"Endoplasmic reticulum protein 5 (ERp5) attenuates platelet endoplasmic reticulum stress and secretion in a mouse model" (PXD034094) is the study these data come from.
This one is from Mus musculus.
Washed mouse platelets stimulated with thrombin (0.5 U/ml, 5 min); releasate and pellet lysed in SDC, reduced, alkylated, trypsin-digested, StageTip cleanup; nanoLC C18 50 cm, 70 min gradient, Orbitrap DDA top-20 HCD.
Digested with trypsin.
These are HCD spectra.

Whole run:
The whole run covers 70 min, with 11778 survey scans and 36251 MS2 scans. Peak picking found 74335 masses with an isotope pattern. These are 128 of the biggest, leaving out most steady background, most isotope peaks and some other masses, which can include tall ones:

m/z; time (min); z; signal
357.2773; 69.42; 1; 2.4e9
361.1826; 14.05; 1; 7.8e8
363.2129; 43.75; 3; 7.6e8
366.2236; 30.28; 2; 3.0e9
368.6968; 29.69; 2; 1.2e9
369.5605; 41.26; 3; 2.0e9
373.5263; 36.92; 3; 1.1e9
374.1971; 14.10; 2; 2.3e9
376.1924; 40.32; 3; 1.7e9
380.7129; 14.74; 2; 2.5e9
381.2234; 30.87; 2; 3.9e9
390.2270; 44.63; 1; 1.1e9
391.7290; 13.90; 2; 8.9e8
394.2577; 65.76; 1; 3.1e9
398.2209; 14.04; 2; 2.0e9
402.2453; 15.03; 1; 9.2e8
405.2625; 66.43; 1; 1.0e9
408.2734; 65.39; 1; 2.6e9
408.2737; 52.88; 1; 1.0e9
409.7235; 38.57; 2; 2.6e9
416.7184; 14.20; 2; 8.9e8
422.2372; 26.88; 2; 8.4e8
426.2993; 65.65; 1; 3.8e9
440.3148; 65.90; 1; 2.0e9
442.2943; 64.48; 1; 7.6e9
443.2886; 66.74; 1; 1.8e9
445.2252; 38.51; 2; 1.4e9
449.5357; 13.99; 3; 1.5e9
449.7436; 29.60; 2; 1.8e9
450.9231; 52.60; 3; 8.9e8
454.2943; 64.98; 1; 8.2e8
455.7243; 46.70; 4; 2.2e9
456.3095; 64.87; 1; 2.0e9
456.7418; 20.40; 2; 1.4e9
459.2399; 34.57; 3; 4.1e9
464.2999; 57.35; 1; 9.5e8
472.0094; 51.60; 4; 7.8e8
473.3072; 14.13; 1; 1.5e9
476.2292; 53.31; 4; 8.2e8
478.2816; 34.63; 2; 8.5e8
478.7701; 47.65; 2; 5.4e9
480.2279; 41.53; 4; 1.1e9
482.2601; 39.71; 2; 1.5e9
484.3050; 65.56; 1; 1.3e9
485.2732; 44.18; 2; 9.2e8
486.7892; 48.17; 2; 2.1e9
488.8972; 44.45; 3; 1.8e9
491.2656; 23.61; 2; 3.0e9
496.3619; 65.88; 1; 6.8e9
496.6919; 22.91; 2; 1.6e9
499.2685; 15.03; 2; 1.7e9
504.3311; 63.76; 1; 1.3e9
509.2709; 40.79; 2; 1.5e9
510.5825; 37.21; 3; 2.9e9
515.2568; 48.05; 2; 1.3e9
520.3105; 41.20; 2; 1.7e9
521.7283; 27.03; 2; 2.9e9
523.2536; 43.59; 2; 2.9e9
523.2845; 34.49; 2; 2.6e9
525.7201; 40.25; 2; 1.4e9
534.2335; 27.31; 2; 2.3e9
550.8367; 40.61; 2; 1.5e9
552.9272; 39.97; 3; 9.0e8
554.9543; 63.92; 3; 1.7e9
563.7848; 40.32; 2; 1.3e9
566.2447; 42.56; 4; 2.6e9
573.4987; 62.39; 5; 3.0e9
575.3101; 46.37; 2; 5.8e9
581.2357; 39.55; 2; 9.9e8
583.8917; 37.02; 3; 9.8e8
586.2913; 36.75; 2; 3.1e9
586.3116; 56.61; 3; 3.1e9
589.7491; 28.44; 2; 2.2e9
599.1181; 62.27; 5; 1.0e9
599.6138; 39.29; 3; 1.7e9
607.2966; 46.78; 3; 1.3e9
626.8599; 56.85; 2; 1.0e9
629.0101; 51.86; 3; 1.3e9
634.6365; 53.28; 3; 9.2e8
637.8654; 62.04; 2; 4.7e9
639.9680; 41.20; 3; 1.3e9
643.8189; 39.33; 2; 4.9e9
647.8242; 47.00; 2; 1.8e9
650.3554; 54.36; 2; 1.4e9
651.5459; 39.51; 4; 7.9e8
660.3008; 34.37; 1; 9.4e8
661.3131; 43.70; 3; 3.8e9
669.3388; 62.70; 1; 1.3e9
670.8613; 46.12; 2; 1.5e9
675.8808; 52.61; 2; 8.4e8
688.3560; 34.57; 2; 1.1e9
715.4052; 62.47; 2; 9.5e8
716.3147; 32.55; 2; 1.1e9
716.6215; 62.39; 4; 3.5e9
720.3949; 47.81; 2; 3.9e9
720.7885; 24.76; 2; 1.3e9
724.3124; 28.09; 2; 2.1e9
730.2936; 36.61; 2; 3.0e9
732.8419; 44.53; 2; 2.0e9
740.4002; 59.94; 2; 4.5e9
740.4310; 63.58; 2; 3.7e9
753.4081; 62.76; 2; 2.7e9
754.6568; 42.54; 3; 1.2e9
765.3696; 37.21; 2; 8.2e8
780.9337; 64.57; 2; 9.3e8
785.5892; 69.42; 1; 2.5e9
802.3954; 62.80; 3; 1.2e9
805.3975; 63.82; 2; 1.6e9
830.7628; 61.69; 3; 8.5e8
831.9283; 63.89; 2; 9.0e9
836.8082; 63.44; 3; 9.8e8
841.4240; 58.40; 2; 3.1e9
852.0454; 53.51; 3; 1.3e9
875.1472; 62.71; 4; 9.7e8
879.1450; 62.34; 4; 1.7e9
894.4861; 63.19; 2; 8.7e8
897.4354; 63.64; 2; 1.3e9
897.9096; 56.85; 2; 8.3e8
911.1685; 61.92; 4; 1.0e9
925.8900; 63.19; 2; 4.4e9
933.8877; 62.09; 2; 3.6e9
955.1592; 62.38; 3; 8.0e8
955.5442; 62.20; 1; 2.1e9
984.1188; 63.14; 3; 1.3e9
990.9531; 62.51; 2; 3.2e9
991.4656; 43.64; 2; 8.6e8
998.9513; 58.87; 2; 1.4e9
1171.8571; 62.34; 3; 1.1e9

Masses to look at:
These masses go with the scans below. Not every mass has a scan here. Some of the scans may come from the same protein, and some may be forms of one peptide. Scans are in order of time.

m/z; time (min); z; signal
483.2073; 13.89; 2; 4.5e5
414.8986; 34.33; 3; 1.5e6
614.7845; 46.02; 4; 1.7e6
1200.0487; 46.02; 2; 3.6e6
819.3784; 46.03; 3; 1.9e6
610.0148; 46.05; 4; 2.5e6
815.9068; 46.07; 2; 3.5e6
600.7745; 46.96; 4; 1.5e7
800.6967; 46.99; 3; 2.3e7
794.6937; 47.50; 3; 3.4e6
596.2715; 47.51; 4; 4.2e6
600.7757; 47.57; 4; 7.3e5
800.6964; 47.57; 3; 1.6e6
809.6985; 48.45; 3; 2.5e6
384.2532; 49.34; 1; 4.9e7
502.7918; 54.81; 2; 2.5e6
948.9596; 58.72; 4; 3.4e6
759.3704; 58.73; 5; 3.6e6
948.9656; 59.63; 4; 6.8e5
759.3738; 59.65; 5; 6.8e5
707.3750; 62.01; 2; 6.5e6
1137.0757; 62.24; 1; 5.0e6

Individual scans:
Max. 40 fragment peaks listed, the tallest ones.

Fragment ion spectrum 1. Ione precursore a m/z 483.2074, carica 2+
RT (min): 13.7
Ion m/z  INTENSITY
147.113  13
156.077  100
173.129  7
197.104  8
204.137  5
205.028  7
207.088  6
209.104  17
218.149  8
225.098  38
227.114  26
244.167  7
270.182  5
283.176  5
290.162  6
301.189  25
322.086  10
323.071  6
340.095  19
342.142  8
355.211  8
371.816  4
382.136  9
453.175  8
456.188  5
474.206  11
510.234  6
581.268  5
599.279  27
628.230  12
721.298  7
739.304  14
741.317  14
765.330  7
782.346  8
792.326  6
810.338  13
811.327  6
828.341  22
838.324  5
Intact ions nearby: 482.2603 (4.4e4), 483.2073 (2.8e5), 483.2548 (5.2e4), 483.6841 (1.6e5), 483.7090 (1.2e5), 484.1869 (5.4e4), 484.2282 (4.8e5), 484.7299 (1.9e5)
Candidate: HSLGDNDAH
Confidence in the match: firm
Peak identities: 156.077 is y1, 227.114 is y2, 342.142 is y3, 456.188 is y4, 628.230 is y6, 741.317 is y7, 828.341 is y8, 225.098 is b2, 510.234 is b5, 739.304 is b7, 810.338 is b8, 209.104 is y2-H2O, 811.327 is y8-NH3, 207.088 is b2-H2O, 721.298 is b7-H2O, 792.326 is b8-H2O, 197.104 is a2, 782.346 is a8, 474.206 is prec-H2O²⁺

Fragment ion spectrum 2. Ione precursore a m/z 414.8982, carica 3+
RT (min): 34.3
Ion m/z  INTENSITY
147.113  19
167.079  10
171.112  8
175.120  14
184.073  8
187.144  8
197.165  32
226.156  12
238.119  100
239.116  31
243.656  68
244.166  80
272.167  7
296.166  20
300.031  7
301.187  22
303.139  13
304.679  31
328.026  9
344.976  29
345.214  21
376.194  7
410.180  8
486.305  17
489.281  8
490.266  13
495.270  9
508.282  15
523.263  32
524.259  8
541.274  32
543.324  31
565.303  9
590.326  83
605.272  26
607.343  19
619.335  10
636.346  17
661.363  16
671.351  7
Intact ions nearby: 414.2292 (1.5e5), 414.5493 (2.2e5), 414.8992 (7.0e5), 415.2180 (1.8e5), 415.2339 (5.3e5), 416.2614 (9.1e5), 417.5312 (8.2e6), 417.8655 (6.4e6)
Candidate: ITHNGIVYTPK
Confidence in the match: firm
Peak identities: 147.113 is y1, 244.166 is y2, 345.214 is y3, 508.282 is y4, 607.343 is y5, 565.303 is y10²⁺, 523.263 is b5, 636.346 is b6, 226.156 is y2-H2O, 490.266 is y4-H2O, 187.144 is a2, 495.270 is a5, 410.180 is internal THNG

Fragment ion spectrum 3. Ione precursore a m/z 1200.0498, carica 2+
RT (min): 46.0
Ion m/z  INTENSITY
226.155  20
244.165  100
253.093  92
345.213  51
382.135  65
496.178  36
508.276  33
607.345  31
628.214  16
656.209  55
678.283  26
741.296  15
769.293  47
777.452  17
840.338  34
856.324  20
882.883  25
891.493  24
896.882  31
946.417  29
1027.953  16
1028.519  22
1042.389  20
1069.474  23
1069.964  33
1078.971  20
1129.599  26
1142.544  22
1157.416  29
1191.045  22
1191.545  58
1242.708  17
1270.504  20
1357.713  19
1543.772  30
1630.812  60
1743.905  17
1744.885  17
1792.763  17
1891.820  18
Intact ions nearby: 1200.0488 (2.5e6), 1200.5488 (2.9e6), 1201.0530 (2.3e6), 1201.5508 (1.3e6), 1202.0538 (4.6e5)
Against scan 2, this peptide measures about 1156.41 Da heavier. Recurring here: scan 2's y2, y3, y4 and y5. Shifted by that mass: scan 2's b6 to 1792.763 (b16 here).
Candidate: DHENC(cam)ISGEDITHNGIVYTPK
Confidence in the match: firm
Peak identities: 244.165 is y2, 345.213 is y3, 508.276 is y4, 607.345 is y5, 777.452 is y7, 891.493 is y8, 1129.599 is y10, 1357.713 is y12, 1543.772 is y14, 1630.812 is y15, 1743.905 is y16, 1142.544 is y20²⁺, 253.093 is b2, 382.135 is b3, 496.178 is b4, 656.209 is b5, 769.293 is b6, 856.324 is b7, 1042.389 is b9, 1157.416 is b10, 1270.504 is b11, 840.338 is b15²⁺, 1792.763 is b16, 896.882 is b16²⁺, 1891.820 is b17, 946.417 is b17²⁺, 1027.953 is b18²⁺, 226.155 is y2-H2O, 1069.474 is b19-H2O²⁺, 1069.964 is b19-NH3²⁺, 628.214 is a5, 741.296 is a6, 1191.045 is prec-H2O²⁺, 1191.545 is prec-NH3²⁺

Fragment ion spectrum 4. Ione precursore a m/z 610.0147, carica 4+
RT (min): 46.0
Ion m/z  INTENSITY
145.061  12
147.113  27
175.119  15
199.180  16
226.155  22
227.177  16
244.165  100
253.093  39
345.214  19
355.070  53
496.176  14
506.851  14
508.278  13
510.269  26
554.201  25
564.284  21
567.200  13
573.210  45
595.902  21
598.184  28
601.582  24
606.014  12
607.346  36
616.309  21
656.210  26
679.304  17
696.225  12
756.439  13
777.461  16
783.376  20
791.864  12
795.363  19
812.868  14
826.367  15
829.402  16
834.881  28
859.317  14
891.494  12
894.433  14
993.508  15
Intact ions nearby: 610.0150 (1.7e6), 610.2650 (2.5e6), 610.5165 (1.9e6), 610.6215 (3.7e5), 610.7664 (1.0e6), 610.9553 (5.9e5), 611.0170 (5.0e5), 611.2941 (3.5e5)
Compared with scan 3, the neutral mass is about 37.94 Da heavier. Recurring here: that scan's b2, b4, b5, y2, y3, y4, y5 and y8. Moved by the same mass, divided by the ion's charge: scan 3's b15²⁺ to 859.317.
Candidate: DHENC(cam)ISGEDITHNGIVYTPK, carrying a calcium ion in place of two protons (+37.947 Da) at an undetermined site
Confidence in the match: good
Peak identities: 147.113 is y1, 244.165 is y2, 345.214 is y3, 508.278 is y4, 607.346 is y5, 891.494 is y8, 834.881 is y15²⁺, 253.093 is b2, 496.176 is b4, 656.210 is b5, 598.184 is b10²⁺, 554.201 is b14³⁺, 859.317 is b15²⁺, 573.210 is b15³⁺, 226.155 is y2-H2O, 826.367 is y15-NH3²⁺, 145.061 is internal SG

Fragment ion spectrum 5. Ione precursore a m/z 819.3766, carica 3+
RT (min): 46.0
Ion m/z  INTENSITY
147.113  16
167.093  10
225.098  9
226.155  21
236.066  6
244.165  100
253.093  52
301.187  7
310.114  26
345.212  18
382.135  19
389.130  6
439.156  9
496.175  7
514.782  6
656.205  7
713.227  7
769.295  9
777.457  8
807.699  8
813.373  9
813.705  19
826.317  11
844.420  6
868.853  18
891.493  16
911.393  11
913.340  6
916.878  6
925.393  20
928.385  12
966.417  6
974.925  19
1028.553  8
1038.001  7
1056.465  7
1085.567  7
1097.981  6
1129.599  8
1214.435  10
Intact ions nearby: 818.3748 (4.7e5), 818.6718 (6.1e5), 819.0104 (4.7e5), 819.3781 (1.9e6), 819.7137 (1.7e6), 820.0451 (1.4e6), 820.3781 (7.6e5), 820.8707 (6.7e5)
Candidate: DHENC(cam)ISGE(cam)DITHNGIVYTPK
Confidence in the match: tentative
Alternative assignments: DHENC(cam)ISGED(cam)ITHNGIVYTPK (speculative)
The doubt is over which residue is modified.
Peak identities for the first candidate: 147.113 is y1, 244.165 is y2, 345.212 is y3, 777.457 is y7, 891.493 is y8, 1028.553 is y9, 514.782 is y9²⁺, 1129.599 is y10, 844.420 is y15²⁺, 1038.001 is y18²⁺, 253.093 is b2, 382.135 is b3, 496.175 is b4, 656.205 is b5, 769.295 is b6, 913.340 is b8, 1214.435 is b10, 868.853 is b15²⁺, 925.393 is b16²⁺, 974.925 is b17²⁺, 1056.465 is b18²⁺, 226.155 is y2-H2O, 916.878 is b16-NH3²⁺, 966.417 is b17-NH3²⁺, 1097.981 is b19-H2O²⁺, 225.098 is a2, 813.373 is prec-H2O³⁺, 813.705 is prec-NH3³⁺

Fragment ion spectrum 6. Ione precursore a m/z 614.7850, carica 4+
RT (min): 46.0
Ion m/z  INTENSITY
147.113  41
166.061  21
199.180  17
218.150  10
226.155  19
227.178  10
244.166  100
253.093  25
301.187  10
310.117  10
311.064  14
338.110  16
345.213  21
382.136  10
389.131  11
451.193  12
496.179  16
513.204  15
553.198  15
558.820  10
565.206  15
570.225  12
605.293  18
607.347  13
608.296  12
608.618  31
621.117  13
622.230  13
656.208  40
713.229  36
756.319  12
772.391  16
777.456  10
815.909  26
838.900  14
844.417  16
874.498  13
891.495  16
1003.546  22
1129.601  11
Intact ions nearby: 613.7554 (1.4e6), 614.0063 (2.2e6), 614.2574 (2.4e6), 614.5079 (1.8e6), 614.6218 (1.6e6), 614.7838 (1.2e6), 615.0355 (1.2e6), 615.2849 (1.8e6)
Candidate: DHENC(cam)ISGE(cam)DITHNGIVYTPK
Confidence in the match: speculative
Alternative assignments: (cam)-DHENC(cam)ISGEDITHNGIVYTPK (speculative); DHENC(cam)ISGEDITH(cam)NGIVYTPK (speculative); DHENC(cam)ISGED(cam)ITHNGIVYTPK (speculative)
The doubt is over which residue is modified.
Peak identities for the first candidate: 147.113 is y1, 244.166 is y2, 345.213 is y3, 607.347 is y5, 777.456 is y7, 891.495 is y8, 1129.601 is y10, 772.391 is y13²⁺, 844.417 is y15²⁺, 253.093 is b2, 382.136 is b3, 496.179 is b4, 656.208 is b5, 226.155 is y2-H2O

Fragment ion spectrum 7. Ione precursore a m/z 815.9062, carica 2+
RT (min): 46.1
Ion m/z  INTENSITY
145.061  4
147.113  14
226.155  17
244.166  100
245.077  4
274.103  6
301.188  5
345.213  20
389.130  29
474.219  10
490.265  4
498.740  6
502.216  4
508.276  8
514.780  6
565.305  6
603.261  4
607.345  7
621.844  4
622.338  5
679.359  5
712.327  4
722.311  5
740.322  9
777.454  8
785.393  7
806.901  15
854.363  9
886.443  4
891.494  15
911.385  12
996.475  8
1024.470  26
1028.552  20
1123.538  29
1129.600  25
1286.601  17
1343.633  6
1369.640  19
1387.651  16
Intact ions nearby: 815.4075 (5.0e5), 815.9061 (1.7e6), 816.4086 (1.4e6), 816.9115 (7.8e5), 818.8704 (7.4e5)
Relative to scan 2, the neutral mass is about 388.13 Da heavier. Recurring here: that scan's y1, y2, y3, y4, y5 and y10²⁺. Moved by the same mass: scan 2's b5 to 911.385 (b9 here), b6 to 1024.470 (b10 here).
Candidate: SGEDITHNGIVYTPK
Confidence in the match: firm
Peak identities: 147.113 is y1, 244.166 is y2, 345.213 is y3, 508.276 is y4, 607.345 is y5, 777.454 is y7, 891.494 is y8, 1028.552 is y9, 514.780 is y9²⁺, 1129.600 is y10, 565.305 is y10²⁺, 621.844 is y11²⁺, 679.359 is y12²⁺, 145.061 is b2, 274.103 is b3, 389.130 is b4, 502.216 is b5, 603.261 is b6, 740.322 is b7, 854.363 is b8, 911.385 is b9, 1024.470 is b10, 1123.538 is b11, 1286.601 is b12, 1387.651 is b13, 226.155 is y2-H2O, 490.265 is y4-H2O, 722.311 is b7-H2O, 1369.640 is b13-H2O, 474.219 is a5, 712.327 is a7, 996.475 is a10, 806.901 is prec-H2O²⁺, 245.077 is internal ED

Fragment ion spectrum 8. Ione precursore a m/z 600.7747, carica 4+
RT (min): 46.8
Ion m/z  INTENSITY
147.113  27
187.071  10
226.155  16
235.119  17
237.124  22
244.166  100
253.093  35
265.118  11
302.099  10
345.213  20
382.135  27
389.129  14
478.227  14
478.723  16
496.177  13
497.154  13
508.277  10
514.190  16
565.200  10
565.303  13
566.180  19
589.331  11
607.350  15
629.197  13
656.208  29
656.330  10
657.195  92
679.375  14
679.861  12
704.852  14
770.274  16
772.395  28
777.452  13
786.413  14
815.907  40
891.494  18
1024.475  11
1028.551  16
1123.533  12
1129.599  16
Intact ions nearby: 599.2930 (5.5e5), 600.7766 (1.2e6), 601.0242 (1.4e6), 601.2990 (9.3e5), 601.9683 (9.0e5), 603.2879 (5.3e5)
Compared with scan 3, this peptide measures about 0.98 Da heavier. Shared peaks include scan 3's b3, y2, y3, y4, y5, y7, y8 and y10. Moved by the same mass: that scan's b5 to 657.195, b6 to 770.274.
Candidate: DHEN(deam)C(cam)ISGEDITHNGIVYTPK
Confidence in the match: good
Peak identities: 147.113 is y1, 244.166 is y2, 345.213 is y3, 508.277 is y4, 607.350 is y5, 777.452 is y7, 891.494 is y8, 1028.551 is y9, 1129.599 is y10, 565.303 is y10²⁺, 772.395 is y14²⁺, 815.907 is y15²⁺, 253.093 is b2, 382.135 is b3, 657.195 is b5, 770.274 is b6, 226.155 is y2-H2O, 589.331 is y5-H2O, 629.197 is a5, 187.071 is internal GE, 237.124 is internal YT-CO, 265.118 is internal YT, 302.099 is internal GED, 389.129 is internal SGED

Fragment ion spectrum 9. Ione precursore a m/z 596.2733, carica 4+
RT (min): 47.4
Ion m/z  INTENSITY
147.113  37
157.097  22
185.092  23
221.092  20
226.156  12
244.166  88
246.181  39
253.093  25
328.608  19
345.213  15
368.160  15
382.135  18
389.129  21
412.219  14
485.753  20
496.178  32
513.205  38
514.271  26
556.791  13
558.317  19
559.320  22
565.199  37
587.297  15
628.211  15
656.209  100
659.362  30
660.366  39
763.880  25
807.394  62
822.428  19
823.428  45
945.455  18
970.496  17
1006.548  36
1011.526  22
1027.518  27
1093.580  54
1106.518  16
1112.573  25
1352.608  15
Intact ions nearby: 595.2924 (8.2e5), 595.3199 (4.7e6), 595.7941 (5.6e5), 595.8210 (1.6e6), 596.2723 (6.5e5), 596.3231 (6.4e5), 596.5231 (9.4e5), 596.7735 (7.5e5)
Relative to scan 3, this peptide measures about 17.02 Da lighter. Shared peaks include scan 3's b2, b3, b4, b5, y2 and y3. Moved by the same mass: that scan's y10 to 1112.573.
Candidate: DHENC(cam)ISGEDITHN(-nh3)GIVYTPK
Confidence in the match: fair
Peak identities: 147.113 is y1, 244.166 is y2, 345.213 is y3, 1011.526 is y9, 1112.573 is y10, 556.791 is y10²⁺, 763.880 is y14²⁺, 807.394 is y15²⁺, 253.093 is b2, 382.135 is b3, 496.178 is b4, 656.209 is b5, 328.608 is b5²⁺, 226.156 is y2-H2O, 628.211 is a5, 389.129 is internal SGED

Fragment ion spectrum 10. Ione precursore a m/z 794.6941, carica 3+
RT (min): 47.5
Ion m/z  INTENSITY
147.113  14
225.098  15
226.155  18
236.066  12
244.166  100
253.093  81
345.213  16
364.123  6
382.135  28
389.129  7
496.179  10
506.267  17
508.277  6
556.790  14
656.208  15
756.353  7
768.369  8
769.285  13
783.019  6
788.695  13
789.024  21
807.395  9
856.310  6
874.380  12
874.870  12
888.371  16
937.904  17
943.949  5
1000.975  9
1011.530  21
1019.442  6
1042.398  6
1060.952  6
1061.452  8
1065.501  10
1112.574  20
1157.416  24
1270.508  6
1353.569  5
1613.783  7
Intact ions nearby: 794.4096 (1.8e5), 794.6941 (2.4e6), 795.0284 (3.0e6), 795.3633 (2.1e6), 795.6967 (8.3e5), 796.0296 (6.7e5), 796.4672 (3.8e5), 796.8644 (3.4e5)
Compared with scan 3, the neutral mass is about 17.02 Da lighter. Shared peaks include that scan's b5, b6, b9, b10, b11, y2, y3 and y4. Moved by the same mass, divided by the ion's charge: that scan's b16²⁺ to 888.371, b17²⁺ to 937.904, b18²⁺ to 1019.442, y10 to 1112.574, y15 to 1613.783.
Candidate: DHENC(cam)ISGEDITHN(-nh3)GIVYTPK
Confidence in the match: fair
Peak identities: 147.113 is y1, 244.166 is y2, 345.213 is y3, 508.277 is y4, 1011.530 is y9, 506.267 is y9²⁺, 1112.574 is y10, 556.790 is y10²⁺, 1613.783 is y15, 807.395 is y15²⁺, 943.949 is y17²⁺, 1000.975 is y18²⁺, 1065.501 is y19²⁺, 756.353 is y20³⁺, 253.093 is b2, 382.135 is b3, 496.179 is b4, 656.208 is b5, 769.285 is b6, 1042.398 is b9, 1157.416 is b10, 1270.508 is b11, 888.371 is b16²⁺, 937.904 is b17²⁺, 1019.442 is b18²⁺, 226.155 is y2-H2O, 364.123 is b3-H2O, 1060.952 is b19-H2O²⁺, 1061.452 is b19-NH3²⁺, 225.098 is a2, 788.695 is prec-H2O³⁺, 789.024 is prec-NH3³⁺, 389.129 is internal SGED

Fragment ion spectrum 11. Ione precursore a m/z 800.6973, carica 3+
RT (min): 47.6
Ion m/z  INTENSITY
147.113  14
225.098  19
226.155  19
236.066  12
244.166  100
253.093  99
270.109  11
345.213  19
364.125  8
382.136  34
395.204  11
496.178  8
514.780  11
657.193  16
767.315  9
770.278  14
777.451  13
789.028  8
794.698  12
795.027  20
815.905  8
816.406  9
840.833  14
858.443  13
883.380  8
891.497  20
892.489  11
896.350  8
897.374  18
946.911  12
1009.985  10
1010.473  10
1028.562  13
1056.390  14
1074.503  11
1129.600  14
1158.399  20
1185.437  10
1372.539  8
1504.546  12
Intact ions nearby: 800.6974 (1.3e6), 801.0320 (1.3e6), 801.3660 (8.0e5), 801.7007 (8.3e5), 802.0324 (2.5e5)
Same neutral mass as scan 8, at another charge. Recurring here: that scan's b6, y1, y2, y3, y7, y8, y10 and y15²⁺.
Candidate: DHEN(deam)C(cam)ISGEDITHNGIVYTPK
Confidence in the match: good
Peak identities: 147.113 is y1, 244.166 is y2, 345.213 is y3, 777.451 is y7, 891.497 is y8, 514.780 is y9²⁺, 1129.600 is y10, 815.905 is y15²⁺, 1009.985 is y18²⁺, 1074.503 is y19²⁺, 253.093 is b2, 382.136 is b3, 657.193 is b5, 770.278 is b6, 1158.399 is b10, 1372.539 is b12, 840.833 is b15²⁺, 897.374 is b16²⁺, 946.911 is b17²⁺, 226.155 is y2-H2O, 364.125 is b3-H2O, 225.098 is a2, 794.698 is prec-H2O³⁺, 795.027 is prec-NH3³⁺, 816.406 is y15²⁺ M+1

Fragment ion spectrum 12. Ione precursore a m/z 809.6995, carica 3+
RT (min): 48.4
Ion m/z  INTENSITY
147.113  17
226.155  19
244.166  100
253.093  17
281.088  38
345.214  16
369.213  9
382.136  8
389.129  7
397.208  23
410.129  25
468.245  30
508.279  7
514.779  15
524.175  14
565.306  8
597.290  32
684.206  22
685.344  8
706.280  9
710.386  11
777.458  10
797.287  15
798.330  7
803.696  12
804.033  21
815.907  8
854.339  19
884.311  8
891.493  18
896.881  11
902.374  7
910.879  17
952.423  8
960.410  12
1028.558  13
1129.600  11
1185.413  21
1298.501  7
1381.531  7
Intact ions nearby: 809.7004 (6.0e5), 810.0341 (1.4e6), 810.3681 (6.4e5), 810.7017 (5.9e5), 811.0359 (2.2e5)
Compared with scan 3, this peptide measures about 27.99 Da heavier. The peaks in common include that scan's y2, y3, y4, y7, y8 and y10. Shifted by that mass: that scan's b2 to 281.088, b3 to 410.129, b4 to 524.175, b5 to 684.206, b6 to 797.287.
Candidate: (fo)-DHENC(cam)ISGEDITHNGIVYTPK
Confidence in the match: good
Peak identities: 147.113 is y1, 244.166 is y2, 345.214 is y3, 508.279 is y4, 777.458 is y7, 891.493 is y8, 1028.558 is y9, 514.779 is y9²⁺, 1129.600 is y10, 565.306 is y10²⁺, 815.907 is y15²⁺, 281.088 is b2, 410.129 is b3, 524.175 is b4, 684.206 is b5, 797.287 is b6, 1185.413 is b10, 1298.501 is b11, 854.339 is b15²⁺, 910.879 is b16²⁺, 960.410 is b17²⁺, 226.155 is y2-H2O, 1381.531 is b12-H2O, 902.374 is b16-NH3²⁺, 253.093 is a2, 382.136 is a3, 803.696 is prec-H2O³⁺, 804.033 is prec-NH3³⁺, 389.129 is internal SGED

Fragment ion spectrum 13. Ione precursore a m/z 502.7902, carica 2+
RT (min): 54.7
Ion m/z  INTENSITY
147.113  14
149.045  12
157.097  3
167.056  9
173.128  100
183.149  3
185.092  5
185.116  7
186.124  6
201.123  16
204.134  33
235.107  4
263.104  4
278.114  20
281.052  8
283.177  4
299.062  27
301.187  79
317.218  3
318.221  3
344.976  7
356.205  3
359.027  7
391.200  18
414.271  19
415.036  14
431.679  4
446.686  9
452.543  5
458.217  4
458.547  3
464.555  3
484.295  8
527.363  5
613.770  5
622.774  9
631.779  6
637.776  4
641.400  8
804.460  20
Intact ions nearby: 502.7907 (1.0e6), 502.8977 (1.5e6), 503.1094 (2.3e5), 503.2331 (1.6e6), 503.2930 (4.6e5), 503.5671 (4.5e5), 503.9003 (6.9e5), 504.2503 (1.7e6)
Candidate: SIYNLLPGK
Confidence in the match: firm
Peak identities: 147.113 is y1, 204.134 is y2, 301.187 is y3, 414.271 is y4, 641.400 is y6, 804.460 is y7, 201.123 is b2, 186.124 is y2-H2O, 283.177 is y3-H2O, 173.128 is a2, 278.114 is internal YN, 391.200 is internal IYN

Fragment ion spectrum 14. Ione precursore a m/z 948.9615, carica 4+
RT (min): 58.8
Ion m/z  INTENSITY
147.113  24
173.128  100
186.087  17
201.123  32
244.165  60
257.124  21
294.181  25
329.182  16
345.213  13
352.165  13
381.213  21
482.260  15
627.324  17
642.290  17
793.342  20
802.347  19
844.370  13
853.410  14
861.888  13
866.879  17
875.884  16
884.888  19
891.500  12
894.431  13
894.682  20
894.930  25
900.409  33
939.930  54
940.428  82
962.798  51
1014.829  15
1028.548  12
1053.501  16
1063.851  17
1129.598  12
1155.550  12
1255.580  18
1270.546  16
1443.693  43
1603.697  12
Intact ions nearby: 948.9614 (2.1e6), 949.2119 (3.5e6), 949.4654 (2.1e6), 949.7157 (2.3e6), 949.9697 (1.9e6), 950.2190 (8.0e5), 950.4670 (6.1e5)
Against scan 3, this peptide measures about 1393.73 Da heavier. Shared peaks include scan 3's y2, y3, y8 and y10.
Candidate: TVQGAFFGVPVYKDHENC(cam)ISGEDITHNGIVYTPK
Confidence in the match: good
Peak identities: 147.113 is y1, 244.165 is y2, 345.213 is y3, 891.500 is y8, 1028.548 is y9, 1129.598 is y10, 1443.693 is y25²⁺, 962.798 is y25³⁺, 1014.829 is y27³⁺, 1063.851 is y28³⁺, 1155.550 is y31³⁺, 201.123 is b2, 329.182 is b3, 1255.580 is y22-NH3²⁺, 173.128 is a2, 186.087 is internal QG, 257.124 is internal QGA, 352.165 is internal FFG

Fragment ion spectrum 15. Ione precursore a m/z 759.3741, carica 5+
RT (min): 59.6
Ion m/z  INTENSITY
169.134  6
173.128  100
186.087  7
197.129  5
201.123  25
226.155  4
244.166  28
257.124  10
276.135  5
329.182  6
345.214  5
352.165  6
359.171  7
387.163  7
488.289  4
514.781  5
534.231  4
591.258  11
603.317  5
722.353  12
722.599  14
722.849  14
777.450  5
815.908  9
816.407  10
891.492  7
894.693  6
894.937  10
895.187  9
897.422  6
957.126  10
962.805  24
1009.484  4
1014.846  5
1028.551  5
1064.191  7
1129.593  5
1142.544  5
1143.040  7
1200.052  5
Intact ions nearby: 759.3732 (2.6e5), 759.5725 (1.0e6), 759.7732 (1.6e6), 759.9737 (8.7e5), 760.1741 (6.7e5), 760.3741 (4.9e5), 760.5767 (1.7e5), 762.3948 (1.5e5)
Same neutral mass as scan 14, in a different charge state. Recurring here: that scan's b2, b3, y2, y3, y8, y9, y10 and y25³⁺.
Candidate: TVQGAFFGVPVYKDHENC(cam)ISGEDITHNGIVYTPK
Confidence in the match: good
Peak identities: 244.166 is y2, 345.214 is y3, 777.450 is y7, 891.492 is y8, 1028.551 is y9, 514.781 is y9²⁺, 1129.593 is y10, 815.908 is y15²⁺, 1009.484 is y18²⁺, 1142.544 is y20²⁺, 1200.052 is y21²⁺, 897.422 is y23³⁺, 962.805 is y25³⁺, 201.123 is b2, 329.182 is b3, 226.155 is y2-H2O, 173.128 is a2, 169.134 is internal VP-CO, 186.087 is internal QG, 197.129 is internal VP, 257.124 is internal QGA, 276.135 is internal GAF, 352.165 is internal FFG, 488.289 is internal PVYK, 603.317 is internal PVYKD, 816.407 is y15²⁺ M+1, 1143.040 is y20²⁺ M+1

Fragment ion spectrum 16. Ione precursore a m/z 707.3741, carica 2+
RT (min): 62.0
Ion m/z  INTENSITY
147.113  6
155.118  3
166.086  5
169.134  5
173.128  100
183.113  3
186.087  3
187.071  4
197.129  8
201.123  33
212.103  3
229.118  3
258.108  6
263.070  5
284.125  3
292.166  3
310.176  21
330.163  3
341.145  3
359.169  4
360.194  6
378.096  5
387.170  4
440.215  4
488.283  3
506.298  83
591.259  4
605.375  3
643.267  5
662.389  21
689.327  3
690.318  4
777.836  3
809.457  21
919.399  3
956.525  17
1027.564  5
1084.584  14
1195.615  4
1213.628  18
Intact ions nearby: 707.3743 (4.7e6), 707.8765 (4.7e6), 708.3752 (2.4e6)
Candidate: TVQ(deam)GAFFGVPVYK
Confidence in the match: firm
Peak identities: 147.113 is y1, 310.176 is y2, 506.298 is y4, 662.389 is y6, 809.457 is y7, 956.525 is y8, 1027.564 is y9, 1084.584 is y10, 1213.628 is y11, 201.123 is b2, 330.163 is b3, 292.166 is y2-H2O, 183.113 is b2-H2O, 440.215 is b5-H2O, 173.128 is a2, 169.134 is internal VP-CO, 187.071 is internal Q(deam)G, 197.129 is internal VP, 229.118 is internal VQ(deam), 258.108 is internal Q(deam)GA, 360.194 is internal PVY

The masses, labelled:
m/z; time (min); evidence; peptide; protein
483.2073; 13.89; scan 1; HSLGDNDAH; Pzp
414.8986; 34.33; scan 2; ITHNGIVYTPK; Pzp
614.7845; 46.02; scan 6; DHENC(cam)ISGE(cam)DITHNGIVYTPK (only a guess); Pzp, if the peptide is right
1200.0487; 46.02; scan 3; DHENC(cam)ISGEDITHNGIVYTPK; Pzp
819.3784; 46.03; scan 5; DHENC(cam)ISGE(cam)DITHNGIVYTPK (only a guess); Pzp, if the peptide is right
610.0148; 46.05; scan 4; DHENC(cam)ISGEDITHNGIVYTPK, carrying a calcium ion in place of two protons (+37.947 Da) at an undetermined site; Pzp
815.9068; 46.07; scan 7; SGEDITHNGIVYTPK; Pzp
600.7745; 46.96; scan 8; DHEN(deam)C(cam)ISGEDITHNGIVYTPK; Pzp
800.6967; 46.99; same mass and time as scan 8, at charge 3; DHEN(deam)C(cam)ISGEDITHNGIVYTPK; Pzp
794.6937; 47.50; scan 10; DHENC(cam)ISGEDITHN(-nh3)GIVYTPK (uncertain); Pzp, if the peptide is right
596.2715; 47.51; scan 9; DHENC(cam)ISGEDITHN(-nh3)GIVYTPK (uncertain); Pzp, if the peptide is right
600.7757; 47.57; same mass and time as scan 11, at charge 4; DHEN(deam)C(cam)ISGEDITHNGIVYTPK; Pzp
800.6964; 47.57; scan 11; DHEN(deam)C(cam)ISGEDITHNGIVYTPK; Pzp
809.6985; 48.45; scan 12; (fo)-DHENC(cam)ISGEDITHNGIVYTPK; Pzp
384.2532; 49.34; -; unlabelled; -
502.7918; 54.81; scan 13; SIYNLLPGK; Pzp
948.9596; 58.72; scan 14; TVQGAFFGVPVYKDHENC(cam)ISGEDITHNGIVYTPK; Pzp
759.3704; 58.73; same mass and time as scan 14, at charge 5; TVQGAFFGVPVYKDHENC(cam)ISGEDITHNGIVYTPK; Pzp
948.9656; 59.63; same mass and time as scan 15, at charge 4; TVQGAFFGVPVYKDHENC(cam)ISGEDITHNGIVYTPK; Pzp
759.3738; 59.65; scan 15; TVQGAFFGVPVYKDHENC(cam)ISGEDITHNGIVYTPK; Pzp
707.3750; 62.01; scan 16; TVQ(deam)GAFFGVPVYK; Pzp
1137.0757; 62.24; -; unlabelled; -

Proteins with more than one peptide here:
- Scans 1, 2, 3, 4, 7, 8, 11, 12, 13, 14, 15 and 16: 7 peptides of Pregnancy zone protein (Pzp, Q61838). These scans cover residues 616-667 of its 1495 residues. Scans 5, 6, 9 and 10 may belong here too.